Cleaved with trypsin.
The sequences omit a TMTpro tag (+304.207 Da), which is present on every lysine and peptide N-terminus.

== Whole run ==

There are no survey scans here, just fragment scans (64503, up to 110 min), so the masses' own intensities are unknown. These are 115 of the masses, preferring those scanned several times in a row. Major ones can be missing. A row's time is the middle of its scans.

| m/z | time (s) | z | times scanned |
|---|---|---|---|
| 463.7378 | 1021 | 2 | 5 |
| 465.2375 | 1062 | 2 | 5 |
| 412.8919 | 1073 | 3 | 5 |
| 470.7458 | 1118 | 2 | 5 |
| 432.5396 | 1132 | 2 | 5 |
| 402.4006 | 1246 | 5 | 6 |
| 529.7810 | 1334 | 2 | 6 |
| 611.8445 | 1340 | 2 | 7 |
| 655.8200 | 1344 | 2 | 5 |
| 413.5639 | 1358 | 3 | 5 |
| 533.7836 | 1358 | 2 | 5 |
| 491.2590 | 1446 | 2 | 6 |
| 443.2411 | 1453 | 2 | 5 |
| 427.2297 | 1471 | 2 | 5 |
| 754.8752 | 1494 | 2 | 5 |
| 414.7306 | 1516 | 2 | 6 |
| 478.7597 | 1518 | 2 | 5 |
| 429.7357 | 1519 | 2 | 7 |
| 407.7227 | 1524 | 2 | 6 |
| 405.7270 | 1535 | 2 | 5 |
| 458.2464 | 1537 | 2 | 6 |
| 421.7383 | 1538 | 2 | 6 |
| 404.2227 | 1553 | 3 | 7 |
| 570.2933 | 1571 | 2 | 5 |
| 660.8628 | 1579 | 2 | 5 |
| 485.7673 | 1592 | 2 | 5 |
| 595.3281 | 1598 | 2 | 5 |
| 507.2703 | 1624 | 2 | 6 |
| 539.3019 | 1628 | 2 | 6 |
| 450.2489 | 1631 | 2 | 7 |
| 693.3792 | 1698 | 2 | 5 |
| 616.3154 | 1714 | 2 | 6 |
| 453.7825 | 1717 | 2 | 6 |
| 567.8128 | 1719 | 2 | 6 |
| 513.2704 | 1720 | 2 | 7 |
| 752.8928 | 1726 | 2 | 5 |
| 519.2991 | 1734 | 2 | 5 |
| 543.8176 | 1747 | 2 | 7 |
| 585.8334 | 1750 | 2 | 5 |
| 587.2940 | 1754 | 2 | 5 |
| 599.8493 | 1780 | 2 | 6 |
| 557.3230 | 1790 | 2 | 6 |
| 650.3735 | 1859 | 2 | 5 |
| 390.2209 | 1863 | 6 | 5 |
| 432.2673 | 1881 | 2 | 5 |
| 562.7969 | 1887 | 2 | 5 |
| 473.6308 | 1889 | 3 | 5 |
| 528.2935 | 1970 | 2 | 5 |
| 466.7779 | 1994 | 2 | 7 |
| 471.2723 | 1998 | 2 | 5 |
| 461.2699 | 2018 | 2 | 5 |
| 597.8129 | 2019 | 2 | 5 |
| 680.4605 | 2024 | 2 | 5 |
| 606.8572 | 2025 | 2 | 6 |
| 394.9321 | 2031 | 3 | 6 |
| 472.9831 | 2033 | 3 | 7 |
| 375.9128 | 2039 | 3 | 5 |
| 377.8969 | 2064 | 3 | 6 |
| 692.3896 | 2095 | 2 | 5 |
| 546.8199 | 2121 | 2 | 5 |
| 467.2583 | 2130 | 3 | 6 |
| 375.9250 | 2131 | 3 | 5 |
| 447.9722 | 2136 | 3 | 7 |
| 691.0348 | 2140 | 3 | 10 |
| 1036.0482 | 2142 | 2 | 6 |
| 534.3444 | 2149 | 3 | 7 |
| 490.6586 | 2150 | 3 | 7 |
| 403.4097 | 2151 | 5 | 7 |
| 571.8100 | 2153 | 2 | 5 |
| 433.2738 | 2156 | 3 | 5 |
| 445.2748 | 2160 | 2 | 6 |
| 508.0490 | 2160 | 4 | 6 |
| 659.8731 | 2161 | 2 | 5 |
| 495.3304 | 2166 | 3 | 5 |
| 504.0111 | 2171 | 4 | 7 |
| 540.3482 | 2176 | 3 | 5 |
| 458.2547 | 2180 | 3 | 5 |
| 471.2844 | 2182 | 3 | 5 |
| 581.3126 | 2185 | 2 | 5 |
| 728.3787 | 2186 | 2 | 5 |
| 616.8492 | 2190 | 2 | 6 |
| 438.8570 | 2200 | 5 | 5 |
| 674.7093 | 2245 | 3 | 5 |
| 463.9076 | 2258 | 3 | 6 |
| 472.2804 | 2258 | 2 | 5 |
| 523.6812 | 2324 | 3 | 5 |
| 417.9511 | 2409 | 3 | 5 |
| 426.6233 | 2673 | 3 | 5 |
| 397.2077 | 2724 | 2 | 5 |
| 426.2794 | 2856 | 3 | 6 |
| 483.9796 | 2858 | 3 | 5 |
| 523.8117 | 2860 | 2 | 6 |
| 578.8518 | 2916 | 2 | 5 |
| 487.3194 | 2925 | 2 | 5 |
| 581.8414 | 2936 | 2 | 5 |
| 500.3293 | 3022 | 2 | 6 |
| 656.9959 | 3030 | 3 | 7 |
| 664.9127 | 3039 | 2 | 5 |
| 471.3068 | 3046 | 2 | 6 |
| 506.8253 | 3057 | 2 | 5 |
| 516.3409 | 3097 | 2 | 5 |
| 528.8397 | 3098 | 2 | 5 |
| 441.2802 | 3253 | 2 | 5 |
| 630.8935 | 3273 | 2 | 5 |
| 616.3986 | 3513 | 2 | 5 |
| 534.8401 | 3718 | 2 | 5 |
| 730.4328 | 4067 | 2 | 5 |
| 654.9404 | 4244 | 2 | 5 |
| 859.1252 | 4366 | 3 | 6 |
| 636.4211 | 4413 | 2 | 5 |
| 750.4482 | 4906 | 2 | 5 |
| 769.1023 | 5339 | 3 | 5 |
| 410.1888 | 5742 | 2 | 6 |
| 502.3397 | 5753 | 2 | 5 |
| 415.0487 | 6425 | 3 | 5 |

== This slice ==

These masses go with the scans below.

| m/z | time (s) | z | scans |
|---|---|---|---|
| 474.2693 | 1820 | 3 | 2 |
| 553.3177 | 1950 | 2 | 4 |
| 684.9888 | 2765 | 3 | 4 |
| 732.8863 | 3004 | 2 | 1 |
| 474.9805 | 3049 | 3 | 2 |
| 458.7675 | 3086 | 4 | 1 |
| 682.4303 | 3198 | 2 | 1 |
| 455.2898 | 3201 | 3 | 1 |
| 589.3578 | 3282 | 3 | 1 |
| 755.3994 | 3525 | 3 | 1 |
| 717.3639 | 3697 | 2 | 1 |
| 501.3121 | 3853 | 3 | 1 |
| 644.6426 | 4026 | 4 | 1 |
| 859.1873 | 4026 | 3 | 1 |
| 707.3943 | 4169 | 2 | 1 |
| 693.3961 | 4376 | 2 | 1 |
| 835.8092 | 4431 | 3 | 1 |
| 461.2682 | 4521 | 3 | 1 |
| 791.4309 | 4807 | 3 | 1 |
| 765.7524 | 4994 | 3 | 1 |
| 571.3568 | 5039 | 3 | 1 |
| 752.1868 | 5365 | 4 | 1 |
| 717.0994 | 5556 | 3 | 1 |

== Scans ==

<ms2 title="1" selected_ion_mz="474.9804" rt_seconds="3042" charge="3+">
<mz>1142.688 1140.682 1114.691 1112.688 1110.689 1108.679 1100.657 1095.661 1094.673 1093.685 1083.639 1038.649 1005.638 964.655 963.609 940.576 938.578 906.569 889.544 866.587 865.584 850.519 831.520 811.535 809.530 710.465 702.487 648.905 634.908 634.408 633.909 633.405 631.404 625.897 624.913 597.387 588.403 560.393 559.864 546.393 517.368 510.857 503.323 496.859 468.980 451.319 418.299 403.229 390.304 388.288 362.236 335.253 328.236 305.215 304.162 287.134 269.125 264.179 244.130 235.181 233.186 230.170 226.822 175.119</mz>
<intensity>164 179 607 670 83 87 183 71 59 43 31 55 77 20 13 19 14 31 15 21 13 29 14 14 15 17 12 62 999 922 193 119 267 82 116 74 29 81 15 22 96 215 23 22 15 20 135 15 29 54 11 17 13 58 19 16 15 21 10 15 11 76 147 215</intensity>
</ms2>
Sequence: IVAKVER
Estimated probability: 0.99
Peak labels: [(175.119, "y1"), (287.134, "y2-NH3"), (304.162, "y2"), (305.215, "cleaved tag"), (390.304, "a1"), (403.229, "y3"), (418.299, "b1"), (468.980, "precursor-H2O^3"), (503.323, "y6^2"), (510.857, "b4^2"), (517.368, "b2"), (560.393, "b5^2"), (588.403, "b3"), (624.913, "b6^2"), (889.544, "y5-NH3"), (906.569, "y5"), (1005.638, "y6")]

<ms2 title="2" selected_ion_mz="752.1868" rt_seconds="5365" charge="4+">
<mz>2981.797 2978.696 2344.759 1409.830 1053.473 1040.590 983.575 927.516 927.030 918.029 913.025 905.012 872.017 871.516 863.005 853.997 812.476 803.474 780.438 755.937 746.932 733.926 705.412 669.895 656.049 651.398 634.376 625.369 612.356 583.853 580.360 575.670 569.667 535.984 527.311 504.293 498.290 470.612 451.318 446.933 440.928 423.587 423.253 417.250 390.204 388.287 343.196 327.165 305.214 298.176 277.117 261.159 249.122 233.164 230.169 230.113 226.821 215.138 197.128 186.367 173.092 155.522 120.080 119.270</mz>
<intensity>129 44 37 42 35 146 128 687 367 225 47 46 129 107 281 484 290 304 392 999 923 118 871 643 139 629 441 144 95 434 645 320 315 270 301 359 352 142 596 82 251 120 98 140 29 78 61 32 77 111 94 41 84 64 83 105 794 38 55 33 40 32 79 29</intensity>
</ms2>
Sequence: SKNDITAATLTQIIFEAEK
Estimated probability: 0.99
Peak labels: [(120.080, "immonium F"), (173.092, "internal TA"), (197.128, "internal IT-H2O"), (215.138, "internal IT"), (230.113, "internal TQ"), (233.164, "internal IF-CO"), (249.122, "internal FE-CO"), (261.159, "internal IF"), (277.117, "internal FE"), (305.214, "cleaved tag"), (343.196, "internal LTQ"), (390.204, "internal IFE"), (451.318, "y1"), (527.311, "b4^2"), (580.360, "y2"), (583.853, "b5^2"), (625.369, "b6-H2O^2"), (634.376, "b6^2"), (651.398, "y3"), (669.895, "b7^2"), (705.412, "b8^2"), (746.932, "b9-H2O^2"), (755.937, "b9^2"), (780.438, "y4"), (803.474, "b10-H2O^2"), (812.476, "b10^2"), (853.997, "b11-H2O^2"), (863.005, "b11^2"), (918.029, "b12-H2O^2"), (927.030, "b12^2"), (927.516, "y5"), (983.575, "b13^2"), (1040.590, "y6"), (1409.830, "b8")]

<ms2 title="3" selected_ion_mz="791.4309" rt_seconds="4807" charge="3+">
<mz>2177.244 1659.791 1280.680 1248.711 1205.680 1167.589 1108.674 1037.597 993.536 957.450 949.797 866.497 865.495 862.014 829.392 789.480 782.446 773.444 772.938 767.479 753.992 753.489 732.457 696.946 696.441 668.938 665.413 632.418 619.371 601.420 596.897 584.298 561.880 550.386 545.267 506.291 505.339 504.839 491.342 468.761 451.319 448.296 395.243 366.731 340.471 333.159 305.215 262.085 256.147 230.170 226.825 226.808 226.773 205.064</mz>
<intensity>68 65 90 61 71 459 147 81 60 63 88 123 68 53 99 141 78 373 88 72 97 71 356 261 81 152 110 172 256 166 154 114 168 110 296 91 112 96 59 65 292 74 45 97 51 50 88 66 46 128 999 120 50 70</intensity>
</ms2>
Sequence: SNLIGM[Oxidation]GVLPLQFHPGTDR
Estimated probability: 0.99
Peak labels: [(262.085, "internal GM[Oxidation]G"), (305.215, "cleaved tag"), (333.159, "y6-NH3^2"), (506.291, "b2"), (545.267, "y5"), (584.298, "y10^2"), (619.371, "b3"), (732.457, "b4"), (789.480, "b5"), (829.392, "y7"), (957.450, "y8"), (993.536, "b7"), (1167.589, "y10"), (1205.680, "b9"), (1280.680, "y11")]

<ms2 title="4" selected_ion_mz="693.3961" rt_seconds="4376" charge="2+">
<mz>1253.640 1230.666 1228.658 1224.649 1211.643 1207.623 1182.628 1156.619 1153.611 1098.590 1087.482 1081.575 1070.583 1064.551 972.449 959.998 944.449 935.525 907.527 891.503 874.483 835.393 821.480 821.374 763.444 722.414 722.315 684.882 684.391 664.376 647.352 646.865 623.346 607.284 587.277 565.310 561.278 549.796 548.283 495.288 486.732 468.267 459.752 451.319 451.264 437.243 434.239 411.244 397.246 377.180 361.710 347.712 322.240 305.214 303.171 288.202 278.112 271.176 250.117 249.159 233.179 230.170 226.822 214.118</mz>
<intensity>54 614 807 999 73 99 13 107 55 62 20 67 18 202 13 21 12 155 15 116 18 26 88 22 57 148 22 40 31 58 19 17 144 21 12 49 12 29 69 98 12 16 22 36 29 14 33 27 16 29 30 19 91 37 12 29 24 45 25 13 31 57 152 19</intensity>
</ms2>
Sequence: W[Trp->Kynurenin]QVVNYIR
Estimated probability: 0.90
Peak labels: [(271.176, "y2-NH3"), (288.202, "y2"), (305.214, "cleaved tag"), (377.180, "internal VNY"), (434.239, "y3-NH3"), (451.264, "y3"), (495.288, "b1"), (548.283, "y4-NH3"), (565.310, "y4"), (623.346, "b2"), (647.352, "y5-NH3"), (664.376, "y5"), (684.391, "precursor-H2O^2"), (684.882, "precursor-NH3^2"), (722.414, "b3"), (763.444, "y6"), (821.480, "b4"), (874.483, "y7-NH3"), (891.503, "y7"), (907.527, "a5"), (935.525, "b5"), (1098.590, "b6")]

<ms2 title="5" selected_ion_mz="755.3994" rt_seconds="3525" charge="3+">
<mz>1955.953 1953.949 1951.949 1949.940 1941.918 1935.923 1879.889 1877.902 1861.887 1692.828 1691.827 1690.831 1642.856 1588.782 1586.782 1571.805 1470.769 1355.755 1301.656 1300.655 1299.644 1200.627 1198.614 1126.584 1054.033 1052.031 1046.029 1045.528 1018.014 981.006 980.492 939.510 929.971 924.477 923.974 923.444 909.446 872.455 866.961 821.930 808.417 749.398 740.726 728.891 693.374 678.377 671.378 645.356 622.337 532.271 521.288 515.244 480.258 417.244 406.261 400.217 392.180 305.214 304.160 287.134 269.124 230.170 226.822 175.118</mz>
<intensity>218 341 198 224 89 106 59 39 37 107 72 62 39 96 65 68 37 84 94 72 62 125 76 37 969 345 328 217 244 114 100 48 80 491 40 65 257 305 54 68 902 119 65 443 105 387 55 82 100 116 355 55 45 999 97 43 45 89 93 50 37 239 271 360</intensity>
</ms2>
Sequence: TDTATDKDYLDIER
Estimated probability: 0.99
Peak labels: [(175.118, "y1"), (287.134, "y2-NH3"), (304.160, "y2"), (305.214, "cleaved tag"), (392.180, "internal DYL"), (400.217, "y3-NH3"), (406.261, "b1"), (417.244, "y3"), (515.244, "y4-NH3"), (521.288, "b2"), (532.271, "y4"), (622.337, "b3"), (645.356, "y5"), (671.378, "b7^2"), (678.377, "y8^2"), (693.374, "b4"), (728.891, "b8^2"), (749.398, "precursor-H2O^3"), (808.417, "y6"), (821.930, "y11^2"), (866.961, "b10^2"), (872.455, "y12^2"), (909.446, "b6"), (923.444, "y7"), (924.477, "b11^2"), (929.971, "y13^2"), (1355.755, "y8"), (1470.769, "y9"), (1642.856, "y11")]

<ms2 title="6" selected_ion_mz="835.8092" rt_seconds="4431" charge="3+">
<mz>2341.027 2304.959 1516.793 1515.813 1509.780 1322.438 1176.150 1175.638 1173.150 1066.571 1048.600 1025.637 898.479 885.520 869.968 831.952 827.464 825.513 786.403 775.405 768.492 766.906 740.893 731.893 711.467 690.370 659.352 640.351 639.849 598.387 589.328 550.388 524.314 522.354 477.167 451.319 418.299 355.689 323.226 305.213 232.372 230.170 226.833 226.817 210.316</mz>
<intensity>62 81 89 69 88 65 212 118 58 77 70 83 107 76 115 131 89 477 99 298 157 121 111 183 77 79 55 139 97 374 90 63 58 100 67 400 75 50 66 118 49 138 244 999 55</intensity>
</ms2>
Sequence: GIRDATSATTTTSLGGLFK
Estimated probability: 0.99
Peak labels: [(305.213, "cleaved tag"), (451.319, "y1"), (589.328, "b9^2"), (598.387, "y2"), (639.849, "b10^2"), (640.351, "b10^2 iso1"), (690.370, "b11^2"), (711.467, "y3"), (731.893, "b12-H2O^2"), (740.893, "b12^2"), (768.492, "y4"), (775.405, "b13-H2O^2"), (825.513, "y5"), (831.952, "b14-H2O^2"), (1025.637, "y7")]

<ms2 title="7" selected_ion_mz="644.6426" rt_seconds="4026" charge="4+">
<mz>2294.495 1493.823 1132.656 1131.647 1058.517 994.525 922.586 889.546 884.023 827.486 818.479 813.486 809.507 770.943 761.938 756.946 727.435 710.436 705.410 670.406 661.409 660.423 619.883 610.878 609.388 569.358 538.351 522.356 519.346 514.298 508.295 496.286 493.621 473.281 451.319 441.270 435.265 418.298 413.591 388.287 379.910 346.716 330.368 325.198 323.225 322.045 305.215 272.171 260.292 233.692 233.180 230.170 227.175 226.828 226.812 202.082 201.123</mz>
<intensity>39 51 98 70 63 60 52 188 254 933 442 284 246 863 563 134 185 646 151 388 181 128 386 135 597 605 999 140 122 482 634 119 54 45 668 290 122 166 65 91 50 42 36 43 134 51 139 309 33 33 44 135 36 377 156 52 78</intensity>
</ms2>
Sequence: ITADKTTNSLIVTASK
Estimated probability: 0.99
Peak labels: [(201.123, "internal SL"), (202.082, "internal NS"), (227.175, "internal LI"), (305.215, "cleaved tag"), (346.716, "y4-H2O^2"), (418.298, "b1"), (451.319, "y1"), (519.346, "b2"), (538.351, "y2"), (569.358, "b5^2"), (609.388, "y3"), (610.878, "b6-H2O^2"), (619.883, "b6^2"), (670.406, "b7^2"), (705.410, "b4"), (710.436, "y4"), (727.435, "b8^2"), (761.938, "b9-H2O^2"), (770.943, "b9^2"), (809.507, "y5"), (818.479, "b10-H2O^2"), (827.486, "b10^2"), (884.023, "b11^2"), (922.586, "y6")]

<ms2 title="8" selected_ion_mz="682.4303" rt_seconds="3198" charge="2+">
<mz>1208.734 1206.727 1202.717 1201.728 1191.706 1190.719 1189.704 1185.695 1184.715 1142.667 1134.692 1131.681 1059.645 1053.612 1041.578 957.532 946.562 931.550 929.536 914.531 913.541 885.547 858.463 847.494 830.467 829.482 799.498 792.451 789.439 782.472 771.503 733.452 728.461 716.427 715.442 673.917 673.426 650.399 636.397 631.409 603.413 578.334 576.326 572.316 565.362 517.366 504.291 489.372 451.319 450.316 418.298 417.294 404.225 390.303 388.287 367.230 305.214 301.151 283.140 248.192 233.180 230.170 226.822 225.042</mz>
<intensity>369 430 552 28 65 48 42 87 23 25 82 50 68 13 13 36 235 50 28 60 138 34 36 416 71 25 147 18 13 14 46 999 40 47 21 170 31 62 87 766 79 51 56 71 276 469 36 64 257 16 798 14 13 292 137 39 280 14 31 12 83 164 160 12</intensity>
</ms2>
Sequence: LVNPANK
Estimated probability: 0.99
Peak labels: [(283.140, "internal NPA"), (305.214, "cleaved tag"), (367.230, "y4^2"), (390.303, "a1"), (418.298, "b1"), (451.319, "y1"), (489.372, "a2"), (517.366, "b2"), (565.362, "y2"), (603.413, "a3"), (631.409, "b3"), (636.397, "y3"), (673.426, "precursor-H2O^2"), (673.917, "precursor-NH3^2"), (715.442, "y4-H2O"), (716.427, "y4-NH3"), (728.461, "b4"), (733.452, "y4"), (771.503, "a5"), (782.472, "b5-NH3"), (799.498, "b5"), (830.467, "y5-NH3"), (847.494, "y5"), (885.547, "a6"), (913.541, "b6"), (929.536, "y6-NH3"), (946.562, "y6")]

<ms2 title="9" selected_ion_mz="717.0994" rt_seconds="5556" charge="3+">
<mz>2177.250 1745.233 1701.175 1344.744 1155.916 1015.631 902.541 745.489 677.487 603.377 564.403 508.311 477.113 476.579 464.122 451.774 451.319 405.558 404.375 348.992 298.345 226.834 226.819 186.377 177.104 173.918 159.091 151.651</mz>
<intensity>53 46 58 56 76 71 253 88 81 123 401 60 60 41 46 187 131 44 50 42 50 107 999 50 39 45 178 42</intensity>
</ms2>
Sequence: GIAGIWLEEAQILK
Estimated probability: 0.99
Peak labels: [(159.091, "immonium W"), (451.319, "y1"), (564.403, "y2"), (603.377, "b4"), (677.487, "y3"), (902.541, "b6"), (1015.631, "b7"), (1344.744, "b10")]

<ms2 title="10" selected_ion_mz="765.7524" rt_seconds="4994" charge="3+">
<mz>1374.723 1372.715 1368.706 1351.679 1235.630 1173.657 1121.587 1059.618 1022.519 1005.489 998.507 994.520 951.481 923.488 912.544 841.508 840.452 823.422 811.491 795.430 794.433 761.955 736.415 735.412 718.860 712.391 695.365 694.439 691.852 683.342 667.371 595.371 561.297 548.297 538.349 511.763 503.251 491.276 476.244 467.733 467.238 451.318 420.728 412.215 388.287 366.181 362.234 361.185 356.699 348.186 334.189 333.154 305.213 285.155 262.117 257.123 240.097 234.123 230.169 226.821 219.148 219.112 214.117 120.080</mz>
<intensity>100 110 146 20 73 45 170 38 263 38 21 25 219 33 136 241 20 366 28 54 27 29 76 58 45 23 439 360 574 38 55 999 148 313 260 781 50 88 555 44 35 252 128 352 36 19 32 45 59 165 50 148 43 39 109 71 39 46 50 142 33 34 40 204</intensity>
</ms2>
Sequence: GEGFQQAVNFAFVGSK selected as M+1
Estimated probability: 0.99
Peak labels: [(120.080, "immonium F"), (214.117, "internal VN"), (219.112, "internal FA"), (234.123, "internal NF-CO"), (257.123, "internal QQ"), (262.117, "internal NF"), (285.155, "internal AVN"), (305.213, "cleaved tag"), (333.154, "internal GFQ"), (361.185, "internal VNF"), (362.234, "b1"), (366.181, "internal FAF"), (451.318, "y1"), (491.276, "b2"), (538.349, "y2"), (548.297, "b3"), (595.371, "y3"), (667.371, "a4"), (694.439, "y4"), (695.365, "b4"), (736.415, "y11^2"), (795.430, "a5"), (823.422, "b5"), (841.508, "y5"), (912.544, "y6"), (923.488, "a6"), (951.481, "b6"), (994.520, "a7"), (1005.489, "b7-NH3"), (1022.519, "b7"), (1059.618, "y7"), (1121.587, "b8"), (1173.657, "y8"), (1235.630, "b9")]

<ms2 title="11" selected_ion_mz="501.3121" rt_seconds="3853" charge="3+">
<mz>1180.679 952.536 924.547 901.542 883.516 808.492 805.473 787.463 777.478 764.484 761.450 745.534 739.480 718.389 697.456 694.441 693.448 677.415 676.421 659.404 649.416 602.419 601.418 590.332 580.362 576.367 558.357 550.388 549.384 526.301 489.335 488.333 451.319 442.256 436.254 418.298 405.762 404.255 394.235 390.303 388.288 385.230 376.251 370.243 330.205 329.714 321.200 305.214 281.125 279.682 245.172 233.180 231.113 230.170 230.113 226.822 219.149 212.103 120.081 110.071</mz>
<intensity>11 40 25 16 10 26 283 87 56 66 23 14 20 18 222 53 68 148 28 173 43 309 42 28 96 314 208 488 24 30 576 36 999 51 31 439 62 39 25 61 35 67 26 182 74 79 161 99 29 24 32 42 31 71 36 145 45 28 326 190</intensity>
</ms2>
Sequence: LASTQFVK
Estimated probability: 0.99
Peak labels: [(120.081, "immonium F"), (212.103, "internal TQ-H2O"), (230.113, "internal TQ"), (305.214, "cleaved tag"), (390.303, "a1"), (418.298, "b1"), (451.319, "y1"), (489.335, "b2"), (550.388, "y2"), (558.357, "b3-H2O"), (576.367, "b3"), (649.416, "a4"), (659.404, "b4-H2O"), (677.415, "b4"), (697.456, "y3"), (777.478, "a5"), (787.463, "b5-H2O"), (805.473, "b5"), (808.492, "y4-NH3"), (924.547, "a6"), (952.536, "b6")]
Probable co-eluting peptide: LALHALEK, 3+, precursor 501.66. Ions: y2 580.362, b3 602.419, y3 693.448, b4 739.480, y4 764.484, y5 901.542

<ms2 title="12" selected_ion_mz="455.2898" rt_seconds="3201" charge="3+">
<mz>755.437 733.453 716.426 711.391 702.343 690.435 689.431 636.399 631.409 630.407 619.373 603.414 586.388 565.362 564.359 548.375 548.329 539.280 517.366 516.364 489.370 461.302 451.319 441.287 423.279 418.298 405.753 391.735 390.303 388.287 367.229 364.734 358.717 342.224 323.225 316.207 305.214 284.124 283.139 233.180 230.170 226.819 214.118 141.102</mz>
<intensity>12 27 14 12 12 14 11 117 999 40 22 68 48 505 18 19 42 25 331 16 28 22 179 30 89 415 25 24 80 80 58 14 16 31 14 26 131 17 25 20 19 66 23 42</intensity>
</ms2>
The same neutral mass as scan 8, at another charge and at about the same time. Recurring here: scan 8's b1, b2, b3, y1, y2, y3, y4 and y4^2.
Sequence: LVNPANK
Estimated probability: 0.99
Peak labels: [(214.118, "internal VN"), (283.139, "internal NPA"), (305.214, "cleaved tag"), (358.717, "y4-NH3^2"), (367.229, "y4^2"), (390.303, "a1"), (418.298, "b1"), (451.319, "y1"), (489.370, "a2"), (517.366, "b2"), (565.362, "y2"), (603.414, "a3"), (619.373, "y3-NH3"), (631.409, "b3"), (636.399, "y3"), (716.426, "y4-NH3"), (733.453, "y4")]

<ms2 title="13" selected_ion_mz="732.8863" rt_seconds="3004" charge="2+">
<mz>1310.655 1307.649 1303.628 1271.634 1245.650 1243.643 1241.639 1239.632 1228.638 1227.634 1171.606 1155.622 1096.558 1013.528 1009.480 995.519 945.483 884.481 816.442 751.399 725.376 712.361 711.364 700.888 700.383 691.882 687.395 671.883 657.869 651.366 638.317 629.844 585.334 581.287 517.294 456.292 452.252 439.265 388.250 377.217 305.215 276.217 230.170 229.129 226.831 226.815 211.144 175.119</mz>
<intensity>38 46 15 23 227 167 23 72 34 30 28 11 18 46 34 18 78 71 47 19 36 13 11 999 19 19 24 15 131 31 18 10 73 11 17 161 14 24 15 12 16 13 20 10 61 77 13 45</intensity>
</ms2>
Sequence: M[Oxidation]EGIEEPLAR
Estimated probability: 0.99
Peak labels: [(175.119, "y1"), (229.129, "y2-NH3"), (305.215, "cleaved tag"), (439.265, "y4-NH3"), (452.252, "b1"), (456.292, "y4"), (517.294, "b2-CH4SO"), (581.287, "b2"), (585.334, "y5"), (638.317, "b3"), (687.395, "b4-CH4SO"), (700.888, "precursor-CH4SO^2"), (751.399, "b4"), (816.442, "b5-CH4SO"), (884.481, "y8"), (945.483, "b6-CH4SO"), (995.519, "y9-H2O"), (1009.480, "b6"), (1013.528, "y9"), (1155.622, "b8-CH4SO")]

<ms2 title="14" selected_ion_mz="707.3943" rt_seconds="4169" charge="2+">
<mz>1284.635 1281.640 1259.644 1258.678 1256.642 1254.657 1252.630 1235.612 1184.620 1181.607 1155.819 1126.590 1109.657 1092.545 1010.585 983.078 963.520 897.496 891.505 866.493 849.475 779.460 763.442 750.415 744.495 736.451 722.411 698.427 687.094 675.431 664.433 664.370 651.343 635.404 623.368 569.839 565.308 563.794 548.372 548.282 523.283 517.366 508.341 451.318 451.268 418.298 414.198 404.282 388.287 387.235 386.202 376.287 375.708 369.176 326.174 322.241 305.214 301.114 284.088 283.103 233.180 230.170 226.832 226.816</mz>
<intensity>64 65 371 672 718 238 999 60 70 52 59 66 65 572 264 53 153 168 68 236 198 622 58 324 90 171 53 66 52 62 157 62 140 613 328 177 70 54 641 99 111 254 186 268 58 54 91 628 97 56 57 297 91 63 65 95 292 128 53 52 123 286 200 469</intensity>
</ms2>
Sequence: W[Dioxidation]QVVNYIR
Estimated probability: 0.40
Peak labels: [(305.214, "cleaved tag"), (451.268, "y3"), (523.283, "b1"), (548.282, "y4-NH3"), (565.308, "y4"), (651.343, "b2"), (664.370, "y5"), (722.411, "a3"), (750.415, "b3"), (763.442, "y6"), (849.475, "b4"), (891.505, "y7"), (963.520, "b5"), (1126.590, "b6")]

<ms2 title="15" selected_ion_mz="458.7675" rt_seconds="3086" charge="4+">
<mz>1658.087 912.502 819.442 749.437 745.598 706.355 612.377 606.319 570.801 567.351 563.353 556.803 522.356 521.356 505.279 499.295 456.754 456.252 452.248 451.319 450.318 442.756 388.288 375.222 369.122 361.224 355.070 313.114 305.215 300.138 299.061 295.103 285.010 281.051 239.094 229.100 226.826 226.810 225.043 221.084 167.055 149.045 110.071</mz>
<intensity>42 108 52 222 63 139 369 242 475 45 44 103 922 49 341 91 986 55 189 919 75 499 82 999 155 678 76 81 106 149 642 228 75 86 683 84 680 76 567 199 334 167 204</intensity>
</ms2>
Sequence: HGLHYPMAVAK
Estimated probability: 0.99
Peak labels: [(110.071, "immonium H"), (229.100, "internal PM"), (300.138, "internal PMA"), (305.215, "cleaved tag"), (375.222, "b4^2"), (451.319, "y1"), (456.754, "b5^2"), (499.295, "b2"), (505.279, "b6^2"), (522.356, "y2"), (570.801, "b7^2"), (606.319, "b8^2"), (612.377, "b3"), (749.437, "b4"), (912.502, "b5")]

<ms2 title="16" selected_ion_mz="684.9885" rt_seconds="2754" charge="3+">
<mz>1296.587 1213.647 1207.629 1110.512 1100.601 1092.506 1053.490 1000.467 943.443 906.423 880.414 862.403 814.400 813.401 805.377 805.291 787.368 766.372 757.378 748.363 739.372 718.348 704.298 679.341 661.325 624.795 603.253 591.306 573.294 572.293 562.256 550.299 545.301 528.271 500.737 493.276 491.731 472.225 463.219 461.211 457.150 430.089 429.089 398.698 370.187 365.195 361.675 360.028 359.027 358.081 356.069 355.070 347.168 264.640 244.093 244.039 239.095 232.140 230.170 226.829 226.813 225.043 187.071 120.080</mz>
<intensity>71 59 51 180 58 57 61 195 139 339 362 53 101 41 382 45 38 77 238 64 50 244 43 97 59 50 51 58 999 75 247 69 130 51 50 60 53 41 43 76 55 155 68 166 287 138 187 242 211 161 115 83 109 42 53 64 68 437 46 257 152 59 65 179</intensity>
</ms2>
Sequence: unidentified

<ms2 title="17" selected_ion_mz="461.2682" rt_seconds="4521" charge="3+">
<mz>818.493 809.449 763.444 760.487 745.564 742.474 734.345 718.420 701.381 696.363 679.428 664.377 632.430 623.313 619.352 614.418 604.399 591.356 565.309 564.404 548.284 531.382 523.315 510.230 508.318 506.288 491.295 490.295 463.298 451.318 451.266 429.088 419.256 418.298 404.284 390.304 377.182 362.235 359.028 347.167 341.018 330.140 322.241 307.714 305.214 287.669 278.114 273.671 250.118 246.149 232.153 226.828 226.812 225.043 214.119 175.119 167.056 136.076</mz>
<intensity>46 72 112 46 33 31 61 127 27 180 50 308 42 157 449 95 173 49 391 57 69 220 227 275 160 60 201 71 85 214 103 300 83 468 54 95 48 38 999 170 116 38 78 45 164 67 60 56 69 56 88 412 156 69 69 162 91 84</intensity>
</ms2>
Relative to scan 4, this peptide measures about 3.99 Da lighter. Shared peaks include that scan's y3, y4, y5 and y6. Shifted by that mass: that scan's b1 to 491.295, b2 to 619.352, b3 to 718.420.
Sequence: WQVVNYIR
Estimated probability: 0.99
Peak labels: [(136.076, "immonium Y"), (175.119, "y1"), (305.214, "cleaved tag"), (377.182, "internal VNY"), (451.266, "y3"), (463.298, "a1"), (491.295, "b1"), (548.284, "y4-NH3"), (565.309, "y4"), (591.356, "a2"), (619.352, "b2"), (664.377, "y5"), (718.420, "b3"), (763.444, "y6")]

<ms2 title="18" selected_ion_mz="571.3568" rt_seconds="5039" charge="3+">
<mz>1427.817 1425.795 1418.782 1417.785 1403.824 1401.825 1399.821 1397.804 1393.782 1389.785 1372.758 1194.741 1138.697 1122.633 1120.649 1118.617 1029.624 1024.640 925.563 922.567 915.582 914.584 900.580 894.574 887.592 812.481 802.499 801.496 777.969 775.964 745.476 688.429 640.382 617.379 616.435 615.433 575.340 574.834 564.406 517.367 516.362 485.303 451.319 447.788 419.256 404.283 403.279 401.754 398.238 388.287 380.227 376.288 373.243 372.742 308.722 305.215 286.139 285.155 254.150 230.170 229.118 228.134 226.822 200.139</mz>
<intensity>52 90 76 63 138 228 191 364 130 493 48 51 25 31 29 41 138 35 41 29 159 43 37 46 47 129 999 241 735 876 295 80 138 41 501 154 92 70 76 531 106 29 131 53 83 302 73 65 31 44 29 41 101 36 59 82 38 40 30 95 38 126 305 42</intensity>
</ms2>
Sequence: NVGLVLPELK with a sodium ion in place of a proton (+21.982 Da) (unlocalised)
Estimated probability: 0.40
Peak labels: [(305.215, "cleaved tag"), (419.256, "b1"), (451.319, "y1"), (564.406, "y2"), (575.340, "b3"), (688.429, "b4"), (812.481, "y4"), (900.580, "b6"), (925.563, "y5"), (1024.640, "y6"), (1194.741, "y8")]

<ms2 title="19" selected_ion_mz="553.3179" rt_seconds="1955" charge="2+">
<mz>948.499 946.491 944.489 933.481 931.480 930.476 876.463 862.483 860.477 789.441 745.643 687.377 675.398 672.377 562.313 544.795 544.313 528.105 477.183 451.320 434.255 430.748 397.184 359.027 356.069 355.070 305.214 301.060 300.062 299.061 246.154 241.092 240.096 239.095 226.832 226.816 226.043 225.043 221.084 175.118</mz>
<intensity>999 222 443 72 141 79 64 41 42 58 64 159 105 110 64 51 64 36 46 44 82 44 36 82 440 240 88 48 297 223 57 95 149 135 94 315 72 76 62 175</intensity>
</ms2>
Sequence: Q[Deamidated]QLANAR
Estimated probability: 0.35
Alternative assignments: ELQNAAR 0.25; QELANAR 0.15
The evidence is split between these peptides.
Peak labels under the best match: [(175.118, "y1"), (246.154, "y2"), (305.214, "cleaved tag"), (434.255, "b1"), (544.313, "y5"), (562.313, "b2"), (672.377, "y6"), (675.398, "b3"), (860.477, "b5")]

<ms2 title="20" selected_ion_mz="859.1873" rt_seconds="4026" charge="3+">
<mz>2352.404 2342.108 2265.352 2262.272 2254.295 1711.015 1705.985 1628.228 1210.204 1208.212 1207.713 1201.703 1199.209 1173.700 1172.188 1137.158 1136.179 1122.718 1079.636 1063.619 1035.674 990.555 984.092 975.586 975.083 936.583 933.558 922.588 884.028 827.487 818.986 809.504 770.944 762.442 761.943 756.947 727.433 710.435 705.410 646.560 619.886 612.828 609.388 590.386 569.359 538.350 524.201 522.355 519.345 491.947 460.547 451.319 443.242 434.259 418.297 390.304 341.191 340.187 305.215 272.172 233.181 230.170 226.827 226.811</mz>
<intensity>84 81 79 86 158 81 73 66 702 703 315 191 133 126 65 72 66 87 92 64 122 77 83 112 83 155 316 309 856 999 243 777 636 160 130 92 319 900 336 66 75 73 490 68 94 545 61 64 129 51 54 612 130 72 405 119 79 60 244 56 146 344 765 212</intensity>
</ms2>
The same neutral mass as scan 7, in a different charge state and at about the same time. Shared peaks include that scan's b10^2, b11^2, y1, y2, y3, y4, y5 and y6.
Sequence: ITADKTTNSLIVTASK
Estimated probability: 0.99
Peak labels: [(305.215, "cleaved tag"), (390.304, "a1"), (418.297, "b1"), (451.319, "y1"), (519.345, "b2"), (538.350, "y2"), (569.359, "b5^2"), (590.386, "b3"), (609.388, "y3"), (619.886, "b6^2"), (705.410, "b4"), (710.435, "y4"), (727.433, "b8^2"), (761.943, "b9-H2O^2"), (762.442, "b9-H2O^2 iso1"), (770.944, "b9^2"), (809.504, "y5"), (827.487, "b10^2"), (884.028, "b11^2"), (922.588, "y6"), (933.558, "b12^2"), (975.083, "b13-H2O^2"), (975.586, "b13-H2O^2 iso1"), (984.092, "b13^2"), (1035.674, "y7"), (1079.636, "y15^2")]

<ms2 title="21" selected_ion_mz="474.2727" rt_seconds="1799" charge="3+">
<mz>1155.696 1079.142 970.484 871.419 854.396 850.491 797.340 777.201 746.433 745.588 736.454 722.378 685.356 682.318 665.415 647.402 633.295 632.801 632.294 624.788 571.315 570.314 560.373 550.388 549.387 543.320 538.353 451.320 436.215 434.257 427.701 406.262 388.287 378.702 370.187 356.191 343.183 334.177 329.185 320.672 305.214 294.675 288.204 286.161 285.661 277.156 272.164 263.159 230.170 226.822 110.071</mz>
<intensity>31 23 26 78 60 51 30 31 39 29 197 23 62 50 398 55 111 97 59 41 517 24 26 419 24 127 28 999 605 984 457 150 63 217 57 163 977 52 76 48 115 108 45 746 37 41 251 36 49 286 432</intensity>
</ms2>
Sequence: EHNADVK
Estimated probability: 0.99
Peak labels: [(110.071, "immonium H"), (277.156, "b2-H2O^2"), (286.161, "b2^2"), (305.214, "cleaved tag"), (334.177, "b3-H2O^2"), (343.183, "b3^2"), (370.187, "b4-NH3^2"), (378.702, "b4^2"), (406.262, "a1"), (427.701, "b5-NH3^2"), (434.257, "b1"), (436.215, "b5^2"), (451.320, "y1"), (543.320, "a2"), (550.388, "y2"), (571.315, "b2"), (647.402, "y3-H2O"), (665.415, "y3"), (685.356, "b3"), (736.454, "y4"), (850.491, "y5"), (854.396, "b5-NH3"), (871.419, "b5"), (970.484, "b6")]

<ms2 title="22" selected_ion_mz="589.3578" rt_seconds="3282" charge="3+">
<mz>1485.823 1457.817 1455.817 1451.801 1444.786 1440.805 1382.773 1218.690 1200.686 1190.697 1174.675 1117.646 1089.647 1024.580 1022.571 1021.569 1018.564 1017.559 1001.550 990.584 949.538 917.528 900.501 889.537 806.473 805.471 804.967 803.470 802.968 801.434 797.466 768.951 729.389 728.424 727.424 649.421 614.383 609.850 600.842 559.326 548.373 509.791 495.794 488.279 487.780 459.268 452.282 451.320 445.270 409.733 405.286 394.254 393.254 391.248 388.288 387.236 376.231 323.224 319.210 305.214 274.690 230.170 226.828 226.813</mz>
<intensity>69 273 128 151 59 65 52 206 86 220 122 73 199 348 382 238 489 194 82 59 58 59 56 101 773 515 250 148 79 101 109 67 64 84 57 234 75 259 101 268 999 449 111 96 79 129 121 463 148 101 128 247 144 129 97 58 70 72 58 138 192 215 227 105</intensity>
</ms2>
Sequence: RWNGVTVTPK
Estimated probability: 0.99
Peak labels: [(274.690, "y2^2"), (305.214, "cleaved tag"), (409.733, "b4^2"), (451.320, "y1"), (459.268, "b5^2"), (509.791, "b6^2"), (548.373, "y2"), (559.326, "b7^2"), (600.842, "b8-H2O^2"), (609.850, "b8^2"), (649.421, "y3"), (801.434, "b4-NH3"), (889.537, "a5"), (900.501, "b5-NH3"), (917.528, "b5"), (1001.550, "b6-NH3"), (1089.647, "a7"), (1117.646, "b7"), (1190.697, "a8"), (1200.686, "b8-H2O"), (1218.690, "b8")]

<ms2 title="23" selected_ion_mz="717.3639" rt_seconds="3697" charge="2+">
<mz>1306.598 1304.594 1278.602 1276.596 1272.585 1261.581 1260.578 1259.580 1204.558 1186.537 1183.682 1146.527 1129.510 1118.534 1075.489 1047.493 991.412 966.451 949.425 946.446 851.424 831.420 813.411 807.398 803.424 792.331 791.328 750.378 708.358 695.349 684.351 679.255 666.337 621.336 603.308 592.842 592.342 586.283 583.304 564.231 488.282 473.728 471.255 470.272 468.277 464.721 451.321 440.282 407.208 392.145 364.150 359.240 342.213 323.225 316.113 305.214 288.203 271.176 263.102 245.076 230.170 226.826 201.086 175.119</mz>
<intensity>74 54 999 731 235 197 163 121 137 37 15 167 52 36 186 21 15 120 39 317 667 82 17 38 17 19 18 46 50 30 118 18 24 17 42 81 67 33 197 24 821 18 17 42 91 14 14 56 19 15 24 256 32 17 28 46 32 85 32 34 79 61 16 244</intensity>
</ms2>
Sequence: YDTFDEAIR
Estimated probability: 0.99
Peak labels: [(175.119, "y1"), (201.086, "internal EA"), (245.076, "internal DE"), (263.102, "internal FD"), (271.176, "y2-NH3"), (288.203, "y2"), (305.214, "cleaved tag"), (316.113, "internal DEA"), (342.213, "y3-NH3"), (359.240, "y3"), (364.150, "internal DTF"), (392.145, "internal FDE"), (440.282, "a1"), (468.277, "b1"), (470.272, "y4-H2O"), (471.255, "y4-NH3"), (488.282, "y4"), (583.304, "b2"), (586.283, "y5-NH3"), (603.308, "y5"), (666.337, "b3-H2O"), (684.351, "b3"), (708.358, "precursor-H2O^2"), (750.378, "y6"), (803.424, "a4"), (813.411, "b4-H2O"), (831.420, "b4"), (851.424, "y7"), (946.446, "b5"), (949.425, "y8-NH3"), (966.451, "y8"), (1047.493, "a6"), (1075.489, "b6"), (1118.534, "a7"), (1146.527, "b7")]

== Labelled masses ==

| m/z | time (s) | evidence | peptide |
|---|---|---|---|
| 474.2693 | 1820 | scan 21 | EHNADVK |
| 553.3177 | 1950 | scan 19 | Q[Deamidated]QLANAR (only a guess) |
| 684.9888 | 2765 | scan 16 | not assigned |
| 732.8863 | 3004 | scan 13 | M[Oxidation]EGIEEPLAR |
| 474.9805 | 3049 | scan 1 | IVAKVER |
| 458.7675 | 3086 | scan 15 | HGLHYPMAVAK |
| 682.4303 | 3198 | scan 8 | LVNPANK |
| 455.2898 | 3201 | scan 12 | LVNPANK |
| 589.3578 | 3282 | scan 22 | RWNGVTVTPK |
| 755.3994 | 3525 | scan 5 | TDTATDKDYLDIER |
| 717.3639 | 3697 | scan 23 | YDTFDEAIR |
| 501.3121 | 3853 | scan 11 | LASTQFVK |
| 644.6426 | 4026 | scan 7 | ITADKTTNSLIVTASK |
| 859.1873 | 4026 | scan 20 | ITADKTTNSLIVTASK |
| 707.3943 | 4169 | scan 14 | W[Dioxidation]QVVNYIR (only a guess) |
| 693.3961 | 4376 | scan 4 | W[Trp->Kynurenin]QVVNYIR |
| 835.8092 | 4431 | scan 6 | GIRDATSATTTTSLGGLFK |
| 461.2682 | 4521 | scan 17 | WQVVNYIR |
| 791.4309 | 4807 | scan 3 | SNLIGM[Oxidation]GVLPLQFHPGTDR |
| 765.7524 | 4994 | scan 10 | GEGFQQAVNFAFVGSK selected as M+1 |
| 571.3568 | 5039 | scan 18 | NVGLVLPELK and a sodium ion in place of a proton (+21.982 Da), position not fixed by the fragments (only a guess) |
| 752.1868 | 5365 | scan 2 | SKNDITAATLTQIIFEAEK |
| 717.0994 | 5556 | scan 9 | GIAGIWLEEAQILK |